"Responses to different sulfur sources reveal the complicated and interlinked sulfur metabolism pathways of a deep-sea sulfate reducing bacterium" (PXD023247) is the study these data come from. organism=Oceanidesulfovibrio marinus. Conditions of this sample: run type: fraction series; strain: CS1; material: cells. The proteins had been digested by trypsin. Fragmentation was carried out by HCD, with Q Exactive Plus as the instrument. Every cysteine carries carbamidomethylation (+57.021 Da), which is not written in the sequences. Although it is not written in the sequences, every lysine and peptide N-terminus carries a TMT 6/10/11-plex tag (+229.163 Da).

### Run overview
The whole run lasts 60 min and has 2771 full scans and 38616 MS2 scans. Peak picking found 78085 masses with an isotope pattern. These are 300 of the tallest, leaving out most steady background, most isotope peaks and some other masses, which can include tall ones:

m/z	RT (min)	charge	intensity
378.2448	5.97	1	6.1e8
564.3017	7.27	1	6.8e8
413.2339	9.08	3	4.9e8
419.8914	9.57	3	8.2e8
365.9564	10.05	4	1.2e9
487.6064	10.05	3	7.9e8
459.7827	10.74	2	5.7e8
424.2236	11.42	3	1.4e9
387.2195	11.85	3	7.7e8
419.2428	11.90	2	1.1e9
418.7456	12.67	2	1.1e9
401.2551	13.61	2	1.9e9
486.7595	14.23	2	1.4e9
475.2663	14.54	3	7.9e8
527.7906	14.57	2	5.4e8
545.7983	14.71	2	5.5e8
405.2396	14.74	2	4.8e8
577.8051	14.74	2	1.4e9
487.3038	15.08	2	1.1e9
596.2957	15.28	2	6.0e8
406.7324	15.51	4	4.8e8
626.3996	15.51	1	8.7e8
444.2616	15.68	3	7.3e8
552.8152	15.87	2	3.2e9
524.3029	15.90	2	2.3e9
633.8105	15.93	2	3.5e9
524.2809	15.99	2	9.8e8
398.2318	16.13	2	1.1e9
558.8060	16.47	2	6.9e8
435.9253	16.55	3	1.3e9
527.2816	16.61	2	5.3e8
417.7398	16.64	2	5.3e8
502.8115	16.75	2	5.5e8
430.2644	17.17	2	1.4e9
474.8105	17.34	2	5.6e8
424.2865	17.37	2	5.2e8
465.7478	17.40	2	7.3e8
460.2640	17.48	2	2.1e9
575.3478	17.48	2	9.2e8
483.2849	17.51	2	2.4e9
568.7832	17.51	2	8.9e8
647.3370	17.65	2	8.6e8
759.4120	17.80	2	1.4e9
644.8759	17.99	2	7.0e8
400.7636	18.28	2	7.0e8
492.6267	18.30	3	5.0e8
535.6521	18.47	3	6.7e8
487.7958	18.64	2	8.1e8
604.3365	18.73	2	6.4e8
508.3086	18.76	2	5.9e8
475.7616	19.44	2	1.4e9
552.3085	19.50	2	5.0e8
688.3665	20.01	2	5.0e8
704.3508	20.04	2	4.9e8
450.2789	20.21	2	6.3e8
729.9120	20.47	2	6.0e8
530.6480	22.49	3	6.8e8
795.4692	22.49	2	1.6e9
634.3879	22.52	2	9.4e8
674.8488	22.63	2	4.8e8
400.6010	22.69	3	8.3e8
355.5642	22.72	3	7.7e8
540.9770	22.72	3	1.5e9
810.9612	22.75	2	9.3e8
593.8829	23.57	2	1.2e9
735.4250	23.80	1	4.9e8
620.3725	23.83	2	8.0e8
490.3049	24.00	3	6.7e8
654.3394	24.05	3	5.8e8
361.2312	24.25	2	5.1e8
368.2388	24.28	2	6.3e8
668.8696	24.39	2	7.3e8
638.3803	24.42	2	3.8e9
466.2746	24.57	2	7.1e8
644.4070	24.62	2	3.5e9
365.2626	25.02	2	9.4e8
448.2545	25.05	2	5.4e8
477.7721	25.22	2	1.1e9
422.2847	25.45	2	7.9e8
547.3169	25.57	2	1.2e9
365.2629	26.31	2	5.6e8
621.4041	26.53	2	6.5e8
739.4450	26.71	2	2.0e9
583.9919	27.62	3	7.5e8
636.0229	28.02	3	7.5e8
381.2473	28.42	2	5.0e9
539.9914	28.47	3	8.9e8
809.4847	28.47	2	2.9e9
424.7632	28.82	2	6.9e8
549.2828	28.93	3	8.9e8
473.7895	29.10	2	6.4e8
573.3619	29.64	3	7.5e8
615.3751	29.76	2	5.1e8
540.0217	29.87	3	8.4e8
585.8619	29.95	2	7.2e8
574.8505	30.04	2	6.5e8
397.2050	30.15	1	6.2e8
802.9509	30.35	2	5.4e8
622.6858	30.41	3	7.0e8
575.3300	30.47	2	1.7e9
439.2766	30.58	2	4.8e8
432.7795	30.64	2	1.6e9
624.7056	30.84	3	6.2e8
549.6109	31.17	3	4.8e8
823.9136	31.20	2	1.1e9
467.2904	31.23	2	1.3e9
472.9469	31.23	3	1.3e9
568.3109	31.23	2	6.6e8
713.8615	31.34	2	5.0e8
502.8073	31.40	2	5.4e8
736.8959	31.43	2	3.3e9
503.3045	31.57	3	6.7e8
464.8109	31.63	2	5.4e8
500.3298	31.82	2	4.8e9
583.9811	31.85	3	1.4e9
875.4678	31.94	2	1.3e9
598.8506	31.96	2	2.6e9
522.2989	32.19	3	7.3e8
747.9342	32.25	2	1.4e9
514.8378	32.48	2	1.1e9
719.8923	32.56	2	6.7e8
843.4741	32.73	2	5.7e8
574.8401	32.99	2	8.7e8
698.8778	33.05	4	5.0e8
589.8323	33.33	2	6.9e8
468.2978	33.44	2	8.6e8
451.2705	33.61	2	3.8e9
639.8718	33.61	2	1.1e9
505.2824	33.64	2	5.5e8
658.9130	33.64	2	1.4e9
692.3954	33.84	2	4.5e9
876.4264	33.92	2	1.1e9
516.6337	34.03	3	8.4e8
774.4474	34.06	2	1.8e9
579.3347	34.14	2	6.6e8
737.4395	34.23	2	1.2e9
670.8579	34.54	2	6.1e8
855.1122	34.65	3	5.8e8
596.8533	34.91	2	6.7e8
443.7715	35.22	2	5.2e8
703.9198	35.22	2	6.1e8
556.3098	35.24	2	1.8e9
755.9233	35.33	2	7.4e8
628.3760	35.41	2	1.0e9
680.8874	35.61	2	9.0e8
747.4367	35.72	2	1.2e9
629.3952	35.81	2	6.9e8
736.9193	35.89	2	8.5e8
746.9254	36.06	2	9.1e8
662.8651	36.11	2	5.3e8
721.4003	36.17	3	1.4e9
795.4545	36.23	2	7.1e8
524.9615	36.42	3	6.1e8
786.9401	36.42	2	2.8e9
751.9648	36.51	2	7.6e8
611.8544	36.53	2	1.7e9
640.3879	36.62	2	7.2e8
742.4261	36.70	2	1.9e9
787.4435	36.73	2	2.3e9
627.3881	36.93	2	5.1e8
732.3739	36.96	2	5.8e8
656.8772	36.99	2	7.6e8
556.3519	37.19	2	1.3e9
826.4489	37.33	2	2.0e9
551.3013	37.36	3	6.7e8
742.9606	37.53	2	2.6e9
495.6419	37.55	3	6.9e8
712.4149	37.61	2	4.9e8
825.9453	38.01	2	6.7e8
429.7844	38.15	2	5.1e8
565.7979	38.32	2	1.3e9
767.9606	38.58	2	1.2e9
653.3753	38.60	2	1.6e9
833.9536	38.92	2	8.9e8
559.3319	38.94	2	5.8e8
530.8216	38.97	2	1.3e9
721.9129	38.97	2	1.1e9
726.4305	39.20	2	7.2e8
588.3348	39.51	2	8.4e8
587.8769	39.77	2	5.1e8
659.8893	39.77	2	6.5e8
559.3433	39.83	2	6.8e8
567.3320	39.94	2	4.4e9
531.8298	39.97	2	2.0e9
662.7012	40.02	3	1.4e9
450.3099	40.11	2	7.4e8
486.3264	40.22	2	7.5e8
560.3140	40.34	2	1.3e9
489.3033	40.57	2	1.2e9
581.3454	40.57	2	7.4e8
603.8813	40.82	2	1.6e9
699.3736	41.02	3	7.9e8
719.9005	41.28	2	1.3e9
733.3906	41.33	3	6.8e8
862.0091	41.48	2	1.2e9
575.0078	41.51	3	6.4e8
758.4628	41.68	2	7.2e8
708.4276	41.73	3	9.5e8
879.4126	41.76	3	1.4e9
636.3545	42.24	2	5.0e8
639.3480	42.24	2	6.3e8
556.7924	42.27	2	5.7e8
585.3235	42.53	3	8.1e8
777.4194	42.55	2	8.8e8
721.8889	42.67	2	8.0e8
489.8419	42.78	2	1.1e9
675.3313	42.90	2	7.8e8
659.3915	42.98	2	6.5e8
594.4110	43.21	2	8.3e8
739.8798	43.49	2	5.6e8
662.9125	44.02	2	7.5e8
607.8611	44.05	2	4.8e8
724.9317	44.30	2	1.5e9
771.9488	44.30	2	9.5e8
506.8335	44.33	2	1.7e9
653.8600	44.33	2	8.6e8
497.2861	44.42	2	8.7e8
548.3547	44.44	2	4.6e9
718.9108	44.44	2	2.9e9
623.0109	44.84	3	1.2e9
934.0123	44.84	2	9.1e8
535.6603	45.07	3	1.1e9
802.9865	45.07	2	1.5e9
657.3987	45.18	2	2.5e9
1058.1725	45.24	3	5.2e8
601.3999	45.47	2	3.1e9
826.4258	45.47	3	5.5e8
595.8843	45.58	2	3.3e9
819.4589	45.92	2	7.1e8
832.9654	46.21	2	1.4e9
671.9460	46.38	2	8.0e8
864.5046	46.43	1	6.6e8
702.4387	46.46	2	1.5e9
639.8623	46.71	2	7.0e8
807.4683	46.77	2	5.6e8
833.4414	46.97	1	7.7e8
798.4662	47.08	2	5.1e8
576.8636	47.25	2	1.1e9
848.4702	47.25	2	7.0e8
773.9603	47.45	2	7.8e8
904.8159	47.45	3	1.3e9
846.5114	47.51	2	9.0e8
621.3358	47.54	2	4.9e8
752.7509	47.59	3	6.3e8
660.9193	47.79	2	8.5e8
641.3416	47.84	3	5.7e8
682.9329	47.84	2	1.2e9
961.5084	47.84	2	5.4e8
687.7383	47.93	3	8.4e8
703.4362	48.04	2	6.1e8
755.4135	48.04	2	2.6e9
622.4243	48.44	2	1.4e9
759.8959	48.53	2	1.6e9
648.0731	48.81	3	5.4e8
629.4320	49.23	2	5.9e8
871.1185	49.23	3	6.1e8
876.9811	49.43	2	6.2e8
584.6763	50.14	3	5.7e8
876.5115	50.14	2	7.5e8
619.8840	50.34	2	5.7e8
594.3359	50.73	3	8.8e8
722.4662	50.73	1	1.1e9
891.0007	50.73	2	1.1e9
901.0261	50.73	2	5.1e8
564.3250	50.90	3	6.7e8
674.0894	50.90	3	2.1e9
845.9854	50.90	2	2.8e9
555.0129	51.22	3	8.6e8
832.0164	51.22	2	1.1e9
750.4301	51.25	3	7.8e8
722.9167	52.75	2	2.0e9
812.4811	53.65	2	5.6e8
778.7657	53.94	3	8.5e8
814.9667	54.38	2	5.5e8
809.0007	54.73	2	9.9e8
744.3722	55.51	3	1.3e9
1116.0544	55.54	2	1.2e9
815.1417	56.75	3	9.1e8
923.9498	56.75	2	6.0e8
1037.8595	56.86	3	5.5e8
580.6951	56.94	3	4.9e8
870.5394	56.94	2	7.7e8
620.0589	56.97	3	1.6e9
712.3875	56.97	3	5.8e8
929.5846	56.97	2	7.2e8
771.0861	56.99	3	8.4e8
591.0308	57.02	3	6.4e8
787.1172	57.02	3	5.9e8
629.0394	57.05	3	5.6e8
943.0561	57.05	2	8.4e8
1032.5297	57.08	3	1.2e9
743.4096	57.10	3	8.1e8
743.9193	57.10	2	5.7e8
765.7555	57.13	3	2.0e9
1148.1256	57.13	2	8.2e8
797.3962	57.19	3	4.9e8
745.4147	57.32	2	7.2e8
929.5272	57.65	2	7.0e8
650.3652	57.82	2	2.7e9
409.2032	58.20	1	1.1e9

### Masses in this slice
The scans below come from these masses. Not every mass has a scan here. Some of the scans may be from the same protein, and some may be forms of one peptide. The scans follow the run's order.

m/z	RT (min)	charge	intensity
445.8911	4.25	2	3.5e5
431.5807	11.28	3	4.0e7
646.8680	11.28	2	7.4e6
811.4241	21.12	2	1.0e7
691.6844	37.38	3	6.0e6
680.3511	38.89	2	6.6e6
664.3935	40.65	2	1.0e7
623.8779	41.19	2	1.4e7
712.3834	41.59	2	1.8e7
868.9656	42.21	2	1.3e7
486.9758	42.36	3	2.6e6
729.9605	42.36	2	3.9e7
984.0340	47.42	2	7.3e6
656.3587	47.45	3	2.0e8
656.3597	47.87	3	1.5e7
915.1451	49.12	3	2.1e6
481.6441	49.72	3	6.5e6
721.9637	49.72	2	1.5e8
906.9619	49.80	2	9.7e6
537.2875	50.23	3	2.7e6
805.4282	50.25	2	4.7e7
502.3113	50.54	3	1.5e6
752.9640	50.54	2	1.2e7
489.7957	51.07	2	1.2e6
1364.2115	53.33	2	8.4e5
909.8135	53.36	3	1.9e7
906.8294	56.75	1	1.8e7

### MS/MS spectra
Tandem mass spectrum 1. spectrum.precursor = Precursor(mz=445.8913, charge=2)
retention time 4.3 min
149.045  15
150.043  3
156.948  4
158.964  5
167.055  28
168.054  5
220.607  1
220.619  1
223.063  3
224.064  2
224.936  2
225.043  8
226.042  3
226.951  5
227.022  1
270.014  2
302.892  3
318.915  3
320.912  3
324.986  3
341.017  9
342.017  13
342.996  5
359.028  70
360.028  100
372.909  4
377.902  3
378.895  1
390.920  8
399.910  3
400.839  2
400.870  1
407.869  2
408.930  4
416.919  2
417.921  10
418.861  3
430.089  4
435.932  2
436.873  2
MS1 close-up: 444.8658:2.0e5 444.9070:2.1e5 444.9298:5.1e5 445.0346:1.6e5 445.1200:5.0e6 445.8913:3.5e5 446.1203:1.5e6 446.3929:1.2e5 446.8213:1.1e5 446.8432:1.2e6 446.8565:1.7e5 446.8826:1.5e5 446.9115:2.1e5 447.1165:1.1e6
Sequence: not identified

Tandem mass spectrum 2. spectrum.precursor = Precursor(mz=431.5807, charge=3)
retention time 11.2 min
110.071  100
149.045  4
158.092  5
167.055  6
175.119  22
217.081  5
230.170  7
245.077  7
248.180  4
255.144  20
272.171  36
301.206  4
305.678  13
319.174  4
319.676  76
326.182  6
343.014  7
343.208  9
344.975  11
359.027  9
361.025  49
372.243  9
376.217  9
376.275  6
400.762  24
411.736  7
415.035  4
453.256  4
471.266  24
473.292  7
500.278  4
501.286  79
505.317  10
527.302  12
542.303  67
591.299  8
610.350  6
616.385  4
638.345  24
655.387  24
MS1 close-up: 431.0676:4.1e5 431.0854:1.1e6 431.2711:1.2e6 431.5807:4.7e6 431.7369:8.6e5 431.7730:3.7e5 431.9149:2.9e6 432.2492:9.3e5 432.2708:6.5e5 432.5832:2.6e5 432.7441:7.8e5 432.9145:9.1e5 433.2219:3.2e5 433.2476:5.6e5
Sequence: AAEHLAQAPR, 0.99
Protein: Glycosyltransferase family 4 protein (E8L03_13010, A0ABX6NJD7)
Marked peaks: 110.071 [imm. H], 158.092 [y1-NH3], 175.119 [y1], 230.170 [intact tag], 255.144 [y2-NH3], 272.171 [y2], 301.206 [b1], 319.676 [b4(2+)], 326.182 [y3-NH3], 343.208 [y3], 372.243 [b2], 376.217 [b5(2+)], 411.736 [b6(2+)], 453.256 [y4-H2O], 471.266 [y4], 473.292 [a3], 501.286 [b3], 542.303 [y5], 610.350 [a4], 638.345 [b4], 655.387 [y6]

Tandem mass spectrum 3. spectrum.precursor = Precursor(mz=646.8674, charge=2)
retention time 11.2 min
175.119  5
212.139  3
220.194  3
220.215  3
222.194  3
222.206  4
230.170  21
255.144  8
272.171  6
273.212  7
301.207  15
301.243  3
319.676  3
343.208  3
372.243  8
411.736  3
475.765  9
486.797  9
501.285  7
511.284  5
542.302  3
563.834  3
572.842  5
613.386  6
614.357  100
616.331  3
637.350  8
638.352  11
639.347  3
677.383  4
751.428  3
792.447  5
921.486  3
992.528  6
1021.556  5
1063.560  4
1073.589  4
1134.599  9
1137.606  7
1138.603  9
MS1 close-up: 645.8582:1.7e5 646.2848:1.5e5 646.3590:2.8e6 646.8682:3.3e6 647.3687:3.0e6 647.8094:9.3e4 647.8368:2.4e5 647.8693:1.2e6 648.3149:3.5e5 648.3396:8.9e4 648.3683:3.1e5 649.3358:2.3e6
The same neutral mass as scan 2, in a different charge state and at about the same time. Recurring here: that scan's b1, b2, b3, b6(2+), y1, y2, y3 and y5.
Sequence: AAEHLAQAPR, 0.99
Protein: Glycosyltransferase family 4 protein (E8L03_13010, A0ABX6NJD7)
Marked peaks: 175.119 [y1], 230.170 [intact tag], 255.144 [y2-NH3], 272.171 [y2], 273.212 [a1], 301.207 [b1], 343.208 [y3], 372.243 [b2], 411.736 [b6(2+)], 475.765 [b7(2+)], 501.285 [b3], 511.284 [b8(2+)], 542.302 [y5], 751.428 [b5], 792.447 [y7], 921.486 [y8], 992.528 [y9], 1021.556 [b8]

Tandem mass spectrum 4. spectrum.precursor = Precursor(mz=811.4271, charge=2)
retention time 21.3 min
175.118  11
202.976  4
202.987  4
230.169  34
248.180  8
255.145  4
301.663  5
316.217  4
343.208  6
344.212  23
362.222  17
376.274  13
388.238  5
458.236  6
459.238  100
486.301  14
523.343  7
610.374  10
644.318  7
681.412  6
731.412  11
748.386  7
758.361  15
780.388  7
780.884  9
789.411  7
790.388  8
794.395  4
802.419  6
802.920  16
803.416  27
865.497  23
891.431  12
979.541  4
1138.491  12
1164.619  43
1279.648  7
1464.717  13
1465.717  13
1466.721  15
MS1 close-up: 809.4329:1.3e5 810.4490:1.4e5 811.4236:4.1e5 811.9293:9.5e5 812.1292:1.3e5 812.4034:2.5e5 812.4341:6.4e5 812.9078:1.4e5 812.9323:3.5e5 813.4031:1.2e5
Sequence: GTLTEPGTNSPYR, 0.65; another sequence or form, 0.35
Protein: Glutamine--tRNA ligase (glnS, A0ABX6NML9), if the peptide is right
Marked peaks: 175.118 [y1], 230.169 [intact tag], 388.238 [b2], 731.412 [b5], 802.419 [precursor-H2O(2+)], 891.431 [y8]
Likely interfering peptide: NDGQNPSASFK, 2+, precursor 811.93. Ions: 376.274 [y1], 459.238 [b2], 523.343 [y2], 610.374 [y3], 644.318 [b4], 681.412 [y4], 758.361 [b5], 865.497 [y6], 979.541 [y7], 1164.619 [y9], 1279.648 [y10]

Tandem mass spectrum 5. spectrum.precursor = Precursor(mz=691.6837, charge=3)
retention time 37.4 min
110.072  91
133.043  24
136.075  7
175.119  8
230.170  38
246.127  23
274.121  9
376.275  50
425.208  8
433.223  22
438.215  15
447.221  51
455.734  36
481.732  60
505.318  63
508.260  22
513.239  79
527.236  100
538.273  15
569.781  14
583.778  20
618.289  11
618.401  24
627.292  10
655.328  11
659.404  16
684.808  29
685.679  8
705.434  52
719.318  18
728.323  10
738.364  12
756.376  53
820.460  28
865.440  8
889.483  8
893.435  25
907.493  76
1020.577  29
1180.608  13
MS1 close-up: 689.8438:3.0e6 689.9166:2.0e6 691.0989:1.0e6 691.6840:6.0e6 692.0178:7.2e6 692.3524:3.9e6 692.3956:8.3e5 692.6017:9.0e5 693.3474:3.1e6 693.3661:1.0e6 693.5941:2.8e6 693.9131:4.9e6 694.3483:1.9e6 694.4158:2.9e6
Sequence: YDFTHCISDSIEK, 0.99
Protein: Glutamine--tRNA ligase (glnS, A0ABX6NML9)
Marked peaks: 110.072 [imm. H], 133.043 [imm. C(cam)], 136.075 [imm. Y], 230.170 [intact tag], 246.127 [CI-CO internal], 274.121 [CI internal], 376.275 [y1], 438.215 [b5-H2O(2+)], 447.221 [b5(2+)], 505.318 [y2], 508.260 [b2], 527.236 [b6(2+)], 583.778 [b7(2+)], 618.289 [b8-H2O(2+)], 618.401 [y3], 627.292 [b8(2+)], 655.328 [b3], 684.808 [b9(2+)], 685.679 [precursor-H2O(3+)], 705.434 [y4], 719.318 [b10-H2O(2+)], 728.323 [b10(2+)], 738.364 [b4-H2O], 756.376 [b4], 820.460 [y5], 865.440 [a5], 889.483 [y6-H2O], 893.435 [b5], 907.493 [y6], 1020.577 [y7], 1180.608 [y8]

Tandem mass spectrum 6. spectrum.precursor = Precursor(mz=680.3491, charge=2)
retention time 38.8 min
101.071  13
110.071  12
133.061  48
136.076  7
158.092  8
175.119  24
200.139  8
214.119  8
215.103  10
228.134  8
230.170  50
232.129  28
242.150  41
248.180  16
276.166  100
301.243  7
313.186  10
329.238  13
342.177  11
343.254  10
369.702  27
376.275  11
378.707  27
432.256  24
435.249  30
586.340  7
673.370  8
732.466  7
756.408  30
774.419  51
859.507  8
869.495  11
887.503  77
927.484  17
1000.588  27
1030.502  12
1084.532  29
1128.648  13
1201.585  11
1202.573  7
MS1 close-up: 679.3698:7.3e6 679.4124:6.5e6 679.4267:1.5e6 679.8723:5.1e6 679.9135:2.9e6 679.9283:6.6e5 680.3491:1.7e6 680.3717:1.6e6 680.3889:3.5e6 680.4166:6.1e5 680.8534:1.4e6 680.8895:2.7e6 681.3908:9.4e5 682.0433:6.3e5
Sequence: LGYFCVDTR, 0.90
Protein: Glutamine--tRNA ligase (glnS, A0ABX6NML9)
Marked peaks: 136.076 [imm. Y], 158.092 [y1-NH3], 175.119 [y1], 230.170 [intact tag], 276.166 [y2], 343.254 [b1], 1084.532 [b7]

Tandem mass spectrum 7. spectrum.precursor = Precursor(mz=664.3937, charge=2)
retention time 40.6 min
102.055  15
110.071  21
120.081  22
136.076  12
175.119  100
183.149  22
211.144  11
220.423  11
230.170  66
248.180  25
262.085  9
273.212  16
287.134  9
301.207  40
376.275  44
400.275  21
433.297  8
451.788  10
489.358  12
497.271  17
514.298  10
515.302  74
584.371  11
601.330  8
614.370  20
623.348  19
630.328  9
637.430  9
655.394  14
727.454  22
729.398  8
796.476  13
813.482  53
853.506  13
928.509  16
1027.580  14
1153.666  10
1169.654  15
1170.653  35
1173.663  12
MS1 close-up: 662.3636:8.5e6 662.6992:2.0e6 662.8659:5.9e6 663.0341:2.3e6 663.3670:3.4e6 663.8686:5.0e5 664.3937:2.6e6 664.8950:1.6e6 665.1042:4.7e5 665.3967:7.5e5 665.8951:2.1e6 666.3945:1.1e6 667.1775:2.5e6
Sequence: AVDVLSPLER, 0.99
Protein: ATP synthase subunit beta (atpD, A0ABX6NJM0)
Marked peaks: 102.055 [imm. E], 175.119 [y1], 183.149 [PL-CO internal], 211.144 [PL internal], 230.170 [intact tag], 273.212 [a1], 287.134 [y2-NH3], 301.207 [b1], 400.275 [b2], 497.271 [y4-NH3], 514.298 [y4], 515.302 [b3], 601.330 [y5], 614.370 [b4], 727.454 [b5], 796.476 [b6-H2O], 813.482 [y7], 928.509 [y8], 1027.580 [y9], 1153.666 [b9]

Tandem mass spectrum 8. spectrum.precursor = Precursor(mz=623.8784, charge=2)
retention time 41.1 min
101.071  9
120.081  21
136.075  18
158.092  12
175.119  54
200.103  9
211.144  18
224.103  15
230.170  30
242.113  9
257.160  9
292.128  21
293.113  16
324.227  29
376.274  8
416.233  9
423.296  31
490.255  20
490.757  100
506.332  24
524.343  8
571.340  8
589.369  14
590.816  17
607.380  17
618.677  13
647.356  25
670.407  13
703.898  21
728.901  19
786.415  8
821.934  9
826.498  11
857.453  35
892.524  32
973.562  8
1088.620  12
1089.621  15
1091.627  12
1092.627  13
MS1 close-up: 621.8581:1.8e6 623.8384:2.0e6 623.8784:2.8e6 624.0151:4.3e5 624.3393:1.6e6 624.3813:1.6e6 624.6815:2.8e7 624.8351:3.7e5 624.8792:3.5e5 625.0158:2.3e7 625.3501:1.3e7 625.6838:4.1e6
Sequence: GGLNVVGFVR, 0.99
Protein: Glycosyltransferase family 4 protein (E8L03_13010, A0ABX6NJD7)
Marked peaks: 120.081 [imm. F], 158.092 [y1-NH3], 175.119 [y1], 230.170 [intact tag], 257.160 [y2-NH3], 571.340 [b4], 670.407 [b5], 826.498 [b7], 973.562 [b8]

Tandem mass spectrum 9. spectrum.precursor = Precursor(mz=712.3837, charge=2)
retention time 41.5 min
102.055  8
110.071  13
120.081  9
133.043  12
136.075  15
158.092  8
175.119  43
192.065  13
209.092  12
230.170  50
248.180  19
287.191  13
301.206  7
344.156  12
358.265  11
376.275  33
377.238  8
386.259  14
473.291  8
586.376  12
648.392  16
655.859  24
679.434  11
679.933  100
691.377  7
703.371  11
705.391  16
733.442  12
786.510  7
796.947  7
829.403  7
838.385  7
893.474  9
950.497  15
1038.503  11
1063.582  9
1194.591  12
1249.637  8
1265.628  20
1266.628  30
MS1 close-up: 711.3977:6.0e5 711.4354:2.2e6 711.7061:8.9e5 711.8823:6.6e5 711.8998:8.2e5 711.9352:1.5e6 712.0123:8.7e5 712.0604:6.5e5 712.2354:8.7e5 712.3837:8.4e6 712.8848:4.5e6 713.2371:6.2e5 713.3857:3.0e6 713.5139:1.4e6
Sequence: GVSLFCGIGER, 0.99
Protein: ATP synthase subunit beta (atpD, A0ABX6NJM0)
Marked peaks: 102.055 [imm. E], 120.081 [imm. F], 133.043 [imm. C(cam)], 158.092 [y1-NH3], 175.119 [y1], 230.170 [intact tag], 287.191 [b1], 344.156 [y3-NH3], 358.265 [a2], 386.259 [b2], 473.291 [b3], 586.376 [b4], 703.371 [precursor-H2O(2+)], 733.442 [b5], 838.385 [y7], 893.474 [b6], 950.497 [b7], 1038.503 [y9], 1063.582 [b8], 1249.637 [b10]

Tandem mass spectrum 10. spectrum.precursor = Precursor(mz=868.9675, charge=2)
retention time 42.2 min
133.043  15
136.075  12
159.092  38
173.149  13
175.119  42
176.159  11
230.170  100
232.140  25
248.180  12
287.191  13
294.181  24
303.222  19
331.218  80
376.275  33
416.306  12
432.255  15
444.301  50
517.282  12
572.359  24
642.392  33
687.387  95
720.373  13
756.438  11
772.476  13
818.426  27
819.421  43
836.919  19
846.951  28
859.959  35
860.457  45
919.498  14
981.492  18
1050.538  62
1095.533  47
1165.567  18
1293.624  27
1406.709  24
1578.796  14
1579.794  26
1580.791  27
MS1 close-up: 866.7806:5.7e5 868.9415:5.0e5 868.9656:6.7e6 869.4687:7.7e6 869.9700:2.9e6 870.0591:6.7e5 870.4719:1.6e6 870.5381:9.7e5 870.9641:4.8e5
Sequence: TIQDMYNPLTVGR, 0.99
Protein: Glycosyltransferase family 4 protein (E8L03_13010, A0ABX6NJD7)
Marked peaks: 136.075 [imm. Y], 175.119 [y1], 230.170 [intact tag], 232.140 [y2], 303.222 [a1], 331.218 [b1], 416.306 [a2], 432.255 [y4], 444.301 [b2], 572.359 [b3], 642.392 [y6], 687.387 [b4], 756.438 [y7], 818.426 [b5], 859.959 [precursor-H2O(2+)], 860.457 [precursor-NH3(2+)], 919.498 [y8], 981.492 [b6], 1050.538 [y9], 1095.533 [b7], 1165.567 [y10], 1293.624 [y11], 1406.709 [b10]

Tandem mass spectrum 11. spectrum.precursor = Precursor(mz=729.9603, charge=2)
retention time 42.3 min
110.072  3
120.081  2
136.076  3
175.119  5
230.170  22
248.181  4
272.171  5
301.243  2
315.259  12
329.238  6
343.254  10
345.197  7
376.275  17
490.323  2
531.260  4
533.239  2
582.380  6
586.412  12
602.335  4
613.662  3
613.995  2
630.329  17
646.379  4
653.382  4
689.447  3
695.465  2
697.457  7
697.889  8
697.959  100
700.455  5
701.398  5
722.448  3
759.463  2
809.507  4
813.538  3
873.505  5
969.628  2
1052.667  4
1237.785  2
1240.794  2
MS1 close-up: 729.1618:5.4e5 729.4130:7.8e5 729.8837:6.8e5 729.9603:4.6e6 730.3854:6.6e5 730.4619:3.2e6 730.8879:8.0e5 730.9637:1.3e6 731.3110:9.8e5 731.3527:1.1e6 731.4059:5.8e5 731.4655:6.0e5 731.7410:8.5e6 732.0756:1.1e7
Sequence: IM[+15.9949]GVLNPIK, 0.99
Protein: Glutamine--tRNA ligase (glnS, A0ABX6NML9)
Marked peaks: 230.170 [intact tag], 315.259 [a1], 343.254 [b1], 376.275 [y1], 582.380 [b4-CH4SO], 586.412 [y3], 646.379 [b4], 695.465 [b5-CH4SO], 697.959 [precursor-CH4SO(2+)], 700.455 [y4], 759.463 [b5], 809.507 [b6-CH4SO], 813.538 [y5], 873.505 [b6], 969.628 [y7], 1052.667 [y8-CH4SO]

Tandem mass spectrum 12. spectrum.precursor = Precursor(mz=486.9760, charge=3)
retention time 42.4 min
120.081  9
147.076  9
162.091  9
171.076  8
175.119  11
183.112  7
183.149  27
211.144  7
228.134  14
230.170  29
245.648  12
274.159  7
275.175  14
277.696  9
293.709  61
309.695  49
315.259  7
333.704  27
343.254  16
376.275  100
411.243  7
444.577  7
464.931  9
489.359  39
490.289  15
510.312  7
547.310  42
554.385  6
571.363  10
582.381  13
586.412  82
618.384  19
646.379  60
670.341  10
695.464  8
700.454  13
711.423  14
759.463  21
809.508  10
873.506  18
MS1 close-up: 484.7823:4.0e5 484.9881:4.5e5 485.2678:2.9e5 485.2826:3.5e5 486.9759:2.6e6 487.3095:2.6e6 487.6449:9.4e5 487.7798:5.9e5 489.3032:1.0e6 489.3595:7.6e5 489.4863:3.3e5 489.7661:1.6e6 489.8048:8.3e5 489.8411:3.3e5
The same neutral mass as scan 11, at another charge and at about the same time. The peaks in common include scan 11's b1, b4, b5, b6, y1, y3 and y4.
Sequence: IM[+15.9949]GVLNPIK, 0.99
Protein: Glutamine--tRNA ligase (glnS, A0ABX6NML9)
Marked peaks: 183.149 [PI-CO internal], 211.144 [PI internal], 228.134 [LN internal], 230.170 [intact tag], 293.709 [y3(2+)], 315.259 [a1], 343.254 [b1], 376.275 [y1], 489.359 [y2], 490.289 [b2], 547.310 [b3], 582.381 [b4-CH4SO], 586.412 [y3], 618.384 [a4], 646.379 [b4], 695.464 [b5-CH4SO], 700.454 [y4], 759.463 [b5], 809.508 [b6-CH4SO], 873.506 [b6]

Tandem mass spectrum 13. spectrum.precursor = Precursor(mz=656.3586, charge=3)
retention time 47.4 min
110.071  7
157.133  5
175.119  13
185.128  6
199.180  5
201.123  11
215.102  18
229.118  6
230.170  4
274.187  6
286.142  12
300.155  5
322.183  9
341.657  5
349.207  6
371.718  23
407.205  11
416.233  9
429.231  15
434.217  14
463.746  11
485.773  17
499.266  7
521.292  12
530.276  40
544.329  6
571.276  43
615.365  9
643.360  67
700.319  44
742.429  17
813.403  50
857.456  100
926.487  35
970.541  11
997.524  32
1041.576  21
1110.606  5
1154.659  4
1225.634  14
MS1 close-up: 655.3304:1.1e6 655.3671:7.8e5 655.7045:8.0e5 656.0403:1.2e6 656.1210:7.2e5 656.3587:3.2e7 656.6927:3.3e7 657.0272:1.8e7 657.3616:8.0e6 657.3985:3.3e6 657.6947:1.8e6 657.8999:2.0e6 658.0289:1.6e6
Sequence: ADNLVDIALLEHCVR, 0.99
Protein: Glutamine--tRNA ligase (glnS, A0ABX6NML9)
Marked peaks: 110.071 [imm. H], 157.133 [IA-CO internal], 175.119 [y1], 185.128 [IA internal], 201.123 [DI-CO internal], 215.102 [VD internal], 229.118 [DI internal], 230.170 [intact tag], 274.187 [y2], 286.142 [y4(2+)], 300.155 [DIA internal], 341.657 [y5-H2O(2+)], 407.205 [y6(2+)], 416.233 [b2], 434.217 [y3], 463.746 [y7(2+)], 499.266 [y8(2+)], 530.276 [b3], 571.276 [y4], 615.365 [a4], 643.360 [b4], 700.319 [y5], 742.429 [b5], 813.403 [y6], 857.456 [b6], 926.487 [y7], 970.541 [b7], 997.524 [y8], 1041.576 [b8], 1110.606 [y9], 1154.659 [b9], 1225.634 [y10]

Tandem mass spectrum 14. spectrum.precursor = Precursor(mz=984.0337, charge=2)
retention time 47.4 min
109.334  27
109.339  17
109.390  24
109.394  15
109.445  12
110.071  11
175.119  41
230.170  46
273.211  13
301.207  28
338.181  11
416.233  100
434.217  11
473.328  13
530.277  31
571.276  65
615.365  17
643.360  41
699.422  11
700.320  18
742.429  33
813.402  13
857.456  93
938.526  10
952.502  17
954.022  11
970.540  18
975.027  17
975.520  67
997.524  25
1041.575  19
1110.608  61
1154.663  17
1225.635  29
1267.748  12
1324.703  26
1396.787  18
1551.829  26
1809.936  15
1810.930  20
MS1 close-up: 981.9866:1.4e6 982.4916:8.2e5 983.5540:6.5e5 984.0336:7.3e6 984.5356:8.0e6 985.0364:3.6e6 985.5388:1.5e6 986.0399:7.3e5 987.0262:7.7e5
Same neutral mass as scan 13, in a different charge state and at about the same time. Shared peaks include that scan's y1, y3, y4, y5, y6, y8, y9 and y10.
Sequence: ADNLVDIALLEHCVR, 0.99
Protein: Glutamine--tRNA ligase (glnS, A0ABX6NML9)
Marked peaks: 110.071 [imm. H], 175.119 [y1], 230.170 [intact tag], 273.211 [a1], 301.207 [b1], 416.233 [b2], 434.217 [y3], 530.277 [b3], 571.276 [y4], 615.365 [a4], 643.360 [b4], 700.320 [y5], 742.429 [b5], 813.402 [y6], 857.456 [b6], 970.540 [b7], 975.027 [precursor-H2O(2+)], 975.520 [precursor-NH3(2+)], 997.524 [y8], 1041.575 [b8], 1110.608 [y9], 1154.663 [b9], 1225.635 [y10], 1267.748 [b10], 1324.703 [y11], 1396.787 [b11], 1551.829 [y13]

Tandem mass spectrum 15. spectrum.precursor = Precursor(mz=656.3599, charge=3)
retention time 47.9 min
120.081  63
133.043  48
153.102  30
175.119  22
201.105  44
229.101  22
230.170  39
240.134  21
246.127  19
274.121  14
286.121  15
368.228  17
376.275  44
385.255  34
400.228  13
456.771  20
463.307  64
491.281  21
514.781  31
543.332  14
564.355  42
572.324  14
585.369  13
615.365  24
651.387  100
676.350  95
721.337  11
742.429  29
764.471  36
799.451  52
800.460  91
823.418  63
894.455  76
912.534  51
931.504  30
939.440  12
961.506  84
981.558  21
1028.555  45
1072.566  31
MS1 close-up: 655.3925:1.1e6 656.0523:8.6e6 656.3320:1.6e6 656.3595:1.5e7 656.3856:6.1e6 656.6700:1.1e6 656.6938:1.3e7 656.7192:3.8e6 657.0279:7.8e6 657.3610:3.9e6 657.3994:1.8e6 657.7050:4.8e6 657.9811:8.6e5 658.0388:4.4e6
Sequence: ADNLVDIALLEHCVR, 0.60; SSRTRTASSRPFAASR, 0.15; another sequence or form, 0.25
The evidence is split between these peptides.
Protein: Glutamine--tRNA ligase (glnS, A0ABX6NML9), if the peptide is right
Marked peaks for the leading candidate: 133.043 [imm. C(cam)], 175.119 [y1], 230.170 [intact tag], 742.429 [b5]

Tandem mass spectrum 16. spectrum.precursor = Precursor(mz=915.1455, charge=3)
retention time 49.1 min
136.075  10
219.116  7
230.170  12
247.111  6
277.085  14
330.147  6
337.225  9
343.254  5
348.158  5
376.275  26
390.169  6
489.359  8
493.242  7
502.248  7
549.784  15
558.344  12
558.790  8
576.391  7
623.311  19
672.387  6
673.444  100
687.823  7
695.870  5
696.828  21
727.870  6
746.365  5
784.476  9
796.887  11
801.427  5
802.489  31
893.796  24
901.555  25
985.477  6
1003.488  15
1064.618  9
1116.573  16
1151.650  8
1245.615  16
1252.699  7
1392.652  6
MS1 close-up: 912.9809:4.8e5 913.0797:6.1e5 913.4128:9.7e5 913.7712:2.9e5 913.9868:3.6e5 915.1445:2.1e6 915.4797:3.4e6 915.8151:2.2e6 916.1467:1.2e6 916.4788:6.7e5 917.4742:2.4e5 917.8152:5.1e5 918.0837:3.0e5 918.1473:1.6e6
Sequence: NTINEDSLEM[+15.9949]VTSYVEPSLK, 0.99
Protein: Glutamine--tRNA ligase (glnS, A0ABX6NML9)
Marked peaks: 136.075 [imm. Y], 219.116 [M[+15.9949]V-CO internal], 230.170 [intact tag], 247.111 [M[+15.9949]V internal], 277.085 [EM[+15.9949] internal], 330.147 [M[+15.9949]VT-H2O internal], 337.225 [y4(2+)], 348.158 [M[+15.9949]VT internal], 376.275 [y1], 390.169 [LEM[+15.9949] internal], 489.359 [y2], 558.344 [b3], 576.391 [y3], 672.387 [b4], 673.444 [y4], 784.476 [y5-H2O], 801.427 [b5], 802.489 [y5], 901.555 [y6], 985.477 [b7-H2O], 1003.488 [b7], 1064.618 [y7], 1116.573 [b8], 1151.650 [y8], 1245.615 [b9], 1252.699 [y9], 1392.652 [b10]

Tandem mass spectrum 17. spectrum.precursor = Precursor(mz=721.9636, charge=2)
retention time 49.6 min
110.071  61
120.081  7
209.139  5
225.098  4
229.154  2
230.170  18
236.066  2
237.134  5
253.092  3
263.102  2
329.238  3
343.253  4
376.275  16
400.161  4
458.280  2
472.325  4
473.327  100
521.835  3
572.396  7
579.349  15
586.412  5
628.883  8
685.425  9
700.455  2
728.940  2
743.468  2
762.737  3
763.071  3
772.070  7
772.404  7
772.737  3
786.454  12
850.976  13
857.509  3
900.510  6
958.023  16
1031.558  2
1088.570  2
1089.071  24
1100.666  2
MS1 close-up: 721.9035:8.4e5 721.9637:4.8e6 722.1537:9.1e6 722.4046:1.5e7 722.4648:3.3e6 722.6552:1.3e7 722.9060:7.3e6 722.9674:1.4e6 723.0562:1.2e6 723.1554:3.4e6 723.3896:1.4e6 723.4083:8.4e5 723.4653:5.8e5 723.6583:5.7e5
Against scan 11, this peptide measures about 15.99 Da lighter. Shared peaks include that scan's b1, y1, y3 and y4. Shifted by that mass: scan 11's b5 to 743.468, b6 to 857.509.
Sequence: IMGVLNPIK, 0.85; another sequence or form, 0.15
Protein: Glutamine--tRNA ligase (glnS, A0ABX6NML9)
Marked peaks: 230.170 [intact tag], 343.253 [b1], 376.275 [y1], 586.412 [y3], 700.455 [y4], 743.468 [b5], 857.509 [b6], 1100.666 [y8]

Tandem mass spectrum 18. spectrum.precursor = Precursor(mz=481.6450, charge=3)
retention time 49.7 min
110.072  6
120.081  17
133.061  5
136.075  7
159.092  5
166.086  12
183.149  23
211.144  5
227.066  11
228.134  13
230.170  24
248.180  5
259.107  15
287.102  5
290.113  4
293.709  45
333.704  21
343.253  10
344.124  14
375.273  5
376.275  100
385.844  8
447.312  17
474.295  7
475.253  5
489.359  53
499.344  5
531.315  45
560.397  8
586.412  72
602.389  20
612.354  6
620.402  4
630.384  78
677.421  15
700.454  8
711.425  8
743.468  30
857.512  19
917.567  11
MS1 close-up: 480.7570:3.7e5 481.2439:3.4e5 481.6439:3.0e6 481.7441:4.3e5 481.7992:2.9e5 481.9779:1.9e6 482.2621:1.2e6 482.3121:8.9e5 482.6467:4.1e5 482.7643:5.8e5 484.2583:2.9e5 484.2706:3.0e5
Same neutral mass as scan 17, in a different charge state and at about the same time. Shared peaks include scan 17's b1, b5, b6, y1, y3 and y4.
Sequence: IMGVLNPIK, 0.99
Protein: Glutamine--tRNA ligase (glnS, A0ABX6NML9)
Marked peaks: 183.149 [PI-CO internal], 211.144 [PI internal], 228.134 [LN internal], 230.170 [intact tag], 293.709 [y3(2+)], 343.253 [b1], 376.275 [y1], 474.295 [b2], 489.359 [y2], 531.315 [b3], 586.412 [y3], 602.389 [a4], 630.384 [b4], 700.454 [y4], 743.468 [b5], 857.512 [b6]

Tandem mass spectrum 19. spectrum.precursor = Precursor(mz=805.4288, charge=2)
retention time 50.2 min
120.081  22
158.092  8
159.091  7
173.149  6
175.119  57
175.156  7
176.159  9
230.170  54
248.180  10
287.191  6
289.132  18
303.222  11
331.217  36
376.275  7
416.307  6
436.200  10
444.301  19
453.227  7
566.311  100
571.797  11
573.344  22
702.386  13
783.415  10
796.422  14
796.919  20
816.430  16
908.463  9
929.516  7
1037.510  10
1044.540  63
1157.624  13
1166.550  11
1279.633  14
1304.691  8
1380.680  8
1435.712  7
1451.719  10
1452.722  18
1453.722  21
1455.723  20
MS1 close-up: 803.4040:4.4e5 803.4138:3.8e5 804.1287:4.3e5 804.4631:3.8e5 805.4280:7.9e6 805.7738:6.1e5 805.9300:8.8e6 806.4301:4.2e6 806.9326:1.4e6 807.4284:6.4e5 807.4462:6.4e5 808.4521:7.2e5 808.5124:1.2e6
Sequence: TIEENLDLFMR, 0.99
Protein: Glutamine--tRNA ligase (glnS, A0ABX6NML9)
Marked peaks: 120.081 [imm. F], 158.092 [y1-NH3], 175.119 [y1], 230.170 [intact tag], 289.132 [y2-NH3], 303.222 [a1], 331.217 [b1], 416.307 [a2], 436.200 [y3-NH3], 444.301 [b2], 453.227 [y3], 566.311 [y4], 573.344 [b3], 702.386 [b4], 796.422 [precursor-H2O(2+)], 796.919 [precursor-NH3(2+)], 816.430 [b5], 908.463 [y7], 929.516 [b6], 1037.510 [y8], 1044.540 [b7], 1157.624 [b8], 1166.550 [y9], 1279.633 [y10], 1304.691 [b9]

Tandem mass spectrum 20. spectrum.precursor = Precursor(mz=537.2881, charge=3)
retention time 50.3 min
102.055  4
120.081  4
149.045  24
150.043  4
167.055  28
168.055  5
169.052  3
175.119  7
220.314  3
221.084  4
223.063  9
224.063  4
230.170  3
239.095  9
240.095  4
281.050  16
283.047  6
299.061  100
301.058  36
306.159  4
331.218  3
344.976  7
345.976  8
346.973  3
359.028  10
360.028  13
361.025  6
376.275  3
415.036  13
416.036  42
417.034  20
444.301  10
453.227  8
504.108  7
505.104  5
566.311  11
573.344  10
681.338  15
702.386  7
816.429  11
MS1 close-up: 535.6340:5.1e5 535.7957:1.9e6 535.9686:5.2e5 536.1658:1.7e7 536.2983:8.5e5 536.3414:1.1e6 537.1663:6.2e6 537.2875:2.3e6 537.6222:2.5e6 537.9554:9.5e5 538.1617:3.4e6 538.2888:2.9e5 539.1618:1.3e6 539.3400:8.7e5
The same neutral mass as scan 19, in a different charge state and at about the same time. Shared peaks include that scan's b1, b2, b3, b4, b5, y1, y3 and y4.
Sequence: TIEENLDLFMR, 0.99
Protein: Glutamine--tRNA ligase (glnS, A0ABX6NML9)
Marked peaks: 102.055 [imm. E], 120.081 [imm. F], 175.119 [y1], 230.170 [intact tag], 306.159 [y2], 331.218 [b1], 444.301 [b2], 453.227 [y3], 566.311 [y4], 573.344 [b3], 681.338 [y5], 702.386 [b4], 816.429 [b5]

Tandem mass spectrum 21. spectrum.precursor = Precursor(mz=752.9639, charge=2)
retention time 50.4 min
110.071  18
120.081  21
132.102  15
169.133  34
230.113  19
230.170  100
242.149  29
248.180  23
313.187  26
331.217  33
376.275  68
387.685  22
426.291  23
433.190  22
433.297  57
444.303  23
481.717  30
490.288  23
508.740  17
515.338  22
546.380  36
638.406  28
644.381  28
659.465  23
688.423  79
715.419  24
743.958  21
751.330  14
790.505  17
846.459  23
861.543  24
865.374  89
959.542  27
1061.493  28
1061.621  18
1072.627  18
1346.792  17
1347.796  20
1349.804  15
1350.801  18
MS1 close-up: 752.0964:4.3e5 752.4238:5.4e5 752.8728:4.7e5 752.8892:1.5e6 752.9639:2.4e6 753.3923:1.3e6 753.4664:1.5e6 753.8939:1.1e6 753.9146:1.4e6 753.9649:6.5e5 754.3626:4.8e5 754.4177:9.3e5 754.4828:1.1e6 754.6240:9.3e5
Sequence: TLAEAMLLGK, 0.99
Protein: Glycosyltransferase family 4 protein (E8L03_13010, A0ABX6NJD7)
Marked peaks: 230.170 [intact tag], 331.217 [b1], 376.275 [y1], 426.291 [b2-H2O], 433.297 [y2], 444.303 [b2], 515.338 [b3], 546.380 [y3], 644.381 [b4], 659.465 [y4], 715.419 [b5], 743.958 [precursor-H2O(2+)], 790.505 [y5], 846.459 [b6], 861.543 [y6], 959.542 [b7], 1061.621 [y8], 1072.627 [b8]

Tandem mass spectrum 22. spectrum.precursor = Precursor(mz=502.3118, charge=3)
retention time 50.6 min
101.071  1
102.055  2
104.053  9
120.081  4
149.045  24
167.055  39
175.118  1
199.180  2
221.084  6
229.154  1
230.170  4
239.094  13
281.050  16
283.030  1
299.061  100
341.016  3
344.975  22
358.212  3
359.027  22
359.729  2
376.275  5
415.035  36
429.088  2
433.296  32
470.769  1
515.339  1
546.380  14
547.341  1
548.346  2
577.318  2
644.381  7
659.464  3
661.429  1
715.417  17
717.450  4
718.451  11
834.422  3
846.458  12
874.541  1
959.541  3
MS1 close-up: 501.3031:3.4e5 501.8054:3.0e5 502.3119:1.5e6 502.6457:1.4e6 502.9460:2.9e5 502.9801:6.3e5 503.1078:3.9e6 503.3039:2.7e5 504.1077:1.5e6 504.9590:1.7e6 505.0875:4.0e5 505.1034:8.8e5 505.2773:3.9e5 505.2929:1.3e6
Same neutral mass as scan 21, in a different charge state and at about the same time. Recurring here: scan 21's b4, b5, b6, b7, y1, y2, y3 and y4.
Sequence: TLAEAMLLGK, 0.99
Protein: Glycosyltransferase family 4 protein (E8L03_13010, A0ABX6NJD7)
Marked peaks: 102.055 [imm. E], 104.053 [imm. M], 230.170 [intact tag], 358.212 [MLL internal], 376.275 [y1], 433.296 [y2], 515.339 [b3], 546.380 [y3], 644.381 [b4], 659.464 [y4], 715.417 [b5], 846.458 [b6], 959.541 [b7]

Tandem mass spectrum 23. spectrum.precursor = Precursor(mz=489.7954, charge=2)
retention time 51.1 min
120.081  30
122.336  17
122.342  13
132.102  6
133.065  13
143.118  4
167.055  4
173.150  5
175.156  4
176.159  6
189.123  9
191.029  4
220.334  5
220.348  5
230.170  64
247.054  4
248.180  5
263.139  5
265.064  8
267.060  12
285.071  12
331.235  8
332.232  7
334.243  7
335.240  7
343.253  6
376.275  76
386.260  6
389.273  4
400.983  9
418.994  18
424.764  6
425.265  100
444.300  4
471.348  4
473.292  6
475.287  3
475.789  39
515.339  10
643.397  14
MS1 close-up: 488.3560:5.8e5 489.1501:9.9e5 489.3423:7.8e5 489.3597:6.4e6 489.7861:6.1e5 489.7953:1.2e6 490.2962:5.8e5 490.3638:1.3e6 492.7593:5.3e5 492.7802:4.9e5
Sequence: not identified

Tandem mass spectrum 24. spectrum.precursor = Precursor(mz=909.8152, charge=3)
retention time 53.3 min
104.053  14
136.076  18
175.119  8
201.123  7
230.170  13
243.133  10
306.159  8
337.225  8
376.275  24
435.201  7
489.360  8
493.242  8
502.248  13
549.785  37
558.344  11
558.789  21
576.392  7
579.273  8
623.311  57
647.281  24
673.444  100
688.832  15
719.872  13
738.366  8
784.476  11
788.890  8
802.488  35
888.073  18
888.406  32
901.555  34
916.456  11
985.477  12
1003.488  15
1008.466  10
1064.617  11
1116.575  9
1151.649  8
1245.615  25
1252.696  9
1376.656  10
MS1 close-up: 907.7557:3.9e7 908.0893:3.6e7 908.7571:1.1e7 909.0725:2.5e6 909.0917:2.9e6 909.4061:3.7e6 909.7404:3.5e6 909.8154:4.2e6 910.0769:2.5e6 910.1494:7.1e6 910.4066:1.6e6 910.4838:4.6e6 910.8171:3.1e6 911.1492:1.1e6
Relative to scan 16, this peptide measures about 15.99 Da lighter. Shared peaks include scan 16's y3, y4, y4(2+), y5, y6, y7, y8 and y9. Moved by the same mass: scan 16's b10 to 1376.656.
Sequence: NTINEDSLEMVTSYVEPSLK, 0.99
Protein: Glutamine--tRNA ligase (glnS, A0ABX6NML9)
Marked peaks: 104.053 [imm. M], 136.076 [imm. Y], 201.123 [SL internal], 230.170 [intact tag], 243.133 [LE internal], 337.225 [y4(2+)], 376.275 [y1], 489.360 [y2], 558.344 [b3], 576.392 [y3], 673.444 [y4], 784.476 [y5-H2O], 802.488 [y5], 901.555 [y6], 916.456 [b6], 985.477 [b7-H2O], 1003.488 [b7], 1064.617 [y7], 1116.575 [b8], 1151.649 [y8], 1245.615 [b9], 1252.696 [y9], 1376.656 [b10]

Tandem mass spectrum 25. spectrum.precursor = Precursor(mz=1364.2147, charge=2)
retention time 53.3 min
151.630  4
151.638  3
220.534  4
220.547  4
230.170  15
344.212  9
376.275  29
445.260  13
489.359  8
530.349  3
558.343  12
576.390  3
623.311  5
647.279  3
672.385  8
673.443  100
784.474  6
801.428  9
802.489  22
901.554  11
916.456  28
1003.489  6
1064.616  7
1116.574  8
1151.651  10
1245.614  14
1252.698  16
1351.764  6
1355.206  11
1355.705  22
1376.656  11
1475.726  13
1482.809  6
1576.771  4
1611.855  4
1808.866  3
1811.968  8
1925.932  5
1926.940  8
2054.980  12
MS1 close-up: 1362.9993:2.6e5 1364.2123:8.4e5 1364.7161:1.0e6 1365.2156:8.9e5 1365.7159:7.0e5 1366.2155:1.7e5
The same neutral mass as scan 24, in a different charge state and at about the same time. The peaks in common include that scan's y2, y3, y4, y5, y6, y7, y8 and y9.
Sequence: NTINEDSLEMVTSYVEPSLK, 0.99
Protein: Glutamine--tRNA ligase (glnS, A0ABX6NML9)
Marked peaks: 230.170 [intact tag], 344.212 [b1], 376.275 [y1], 445.260 [b2], 489.359 [y2], 530.349 [a3], 558.343 [b3], 576.390 [y3], 672.385 [b4], 673.443 [y4], 784.474 [y5-H2O], 801.428 [b5], 802.489 [y5], 901.554 [y6], 916.456 [b6], 1003.489 [b7], 1064.616 [y7], 1116.574 [b8], 1151.651 [y8], 1245.614 [b9], 1252.698 [y9], 1351.764 [y10], 1355.206 [precursor-H2O(2+)], 1355.705 [precursor-NH3(2+)], 1376.656 [b10], 1475.726 [b11], 1482.809 [y11], 1576.771 [b12], 1611.855 [y12], 1808.866 [b14-H2O], 1811.968 [y14], 1925.932 [b15], 1926.940 [b15 M+1], 2054.980 [b16]

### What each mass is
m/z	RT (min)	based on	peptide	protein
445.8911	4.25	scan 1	no label	-
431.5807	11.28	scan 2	AAEHLAQAPR	Glycosyltransferase family 4 protein (A0ABX6NJD7)
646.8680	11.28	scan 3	AAEHLAQAPR	Glycosyltransferase family 4 protein (A0ABX6NJD7)
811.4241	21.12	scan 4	GTLTEPGTNSPYR (uncertain)	glnS, if the peptide is right
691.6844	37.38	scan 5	YDFTHCISDSIEK	glnS
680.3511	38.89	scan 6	LGYFCVDTR	glnS
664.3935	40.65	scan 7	AVDVLSPLER	atpD
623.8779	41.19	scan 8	GGLNVVGFVR	Glycosyltransferase family 4 protein (A0ABX6NJD7)
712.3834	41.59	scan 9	GVSLFCGIGER	atpD
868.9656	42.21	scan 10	TIQDMYNPLTVGR	Glycosyltransferase family 4 protein (A0ABX6NJD7)
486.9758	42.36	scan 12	IM[+15.9949]GVLNPIK	glnS
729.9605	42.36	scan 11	IM[+15.9949]GVLNPIK	glnS
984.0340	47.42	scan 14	ADNLVDIALLEHCVR	glnS
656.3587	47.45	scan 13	ADNLVDIALLEHCVR	glnS
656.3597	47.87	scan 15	ADNLVDIALLEHCVR (uncertain)	glnS, if the peptide is right
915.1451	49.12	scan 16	NTINEDSLEM[+15.9949]VTSYVEPSLK	glnS
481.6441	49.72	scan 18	IMGVLNPIK	glnS
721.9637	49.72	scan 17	IMGVLNPIK	glnS
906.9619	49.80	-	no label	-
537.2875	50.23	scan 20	TIEENLDLFMR	glnS
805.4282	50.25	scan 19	TIEENLDLFMR	glnS
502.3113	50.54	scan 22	TLAEAMLLGK	Glycosyltransferase family 4 protein (A0ABX6NJD7)
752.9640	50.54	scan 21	TLAEAMLLGK	Glycosyltransferase family 4 protein (A0ABX6NJD7)
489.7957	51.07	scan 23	no label	-
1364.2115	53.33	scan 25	NTINEDSLEMVTSYVEPSLK	glnS
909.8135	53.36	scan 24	NTINEDSLEMVTSYVEPSLK	glnS
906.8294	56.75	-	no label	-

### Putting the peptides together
- Scans 2, 3, 8, 10, 21 and 22: 4 peptides of Glycosyltransferase family 4 protein (E8L03_13010, A0ABX6NJD7). These scans cover residues 225-234, 275-284, 483-492 and 566-578 of its 590 residues.
- Scans 5, 6, 11, 12, 13, 14, 16, 17, 18, 19, 20, 24 and 25: 6 peptides of Glutamine--tRNA ligase (glnS, A0ABX6NML9). These scans cover residues 154-164, 216-228, 322-336, 346-354, 496-515 and 528-536 of its 564 residues. Scans 4 and 15 may belong here too.
- Scans 7 and 9: 2 peptides of ATP synthase subunit beta (atpD, A0ABX6NJM0). These scans cover residues 151-160 and 191-201 of its 480 residues.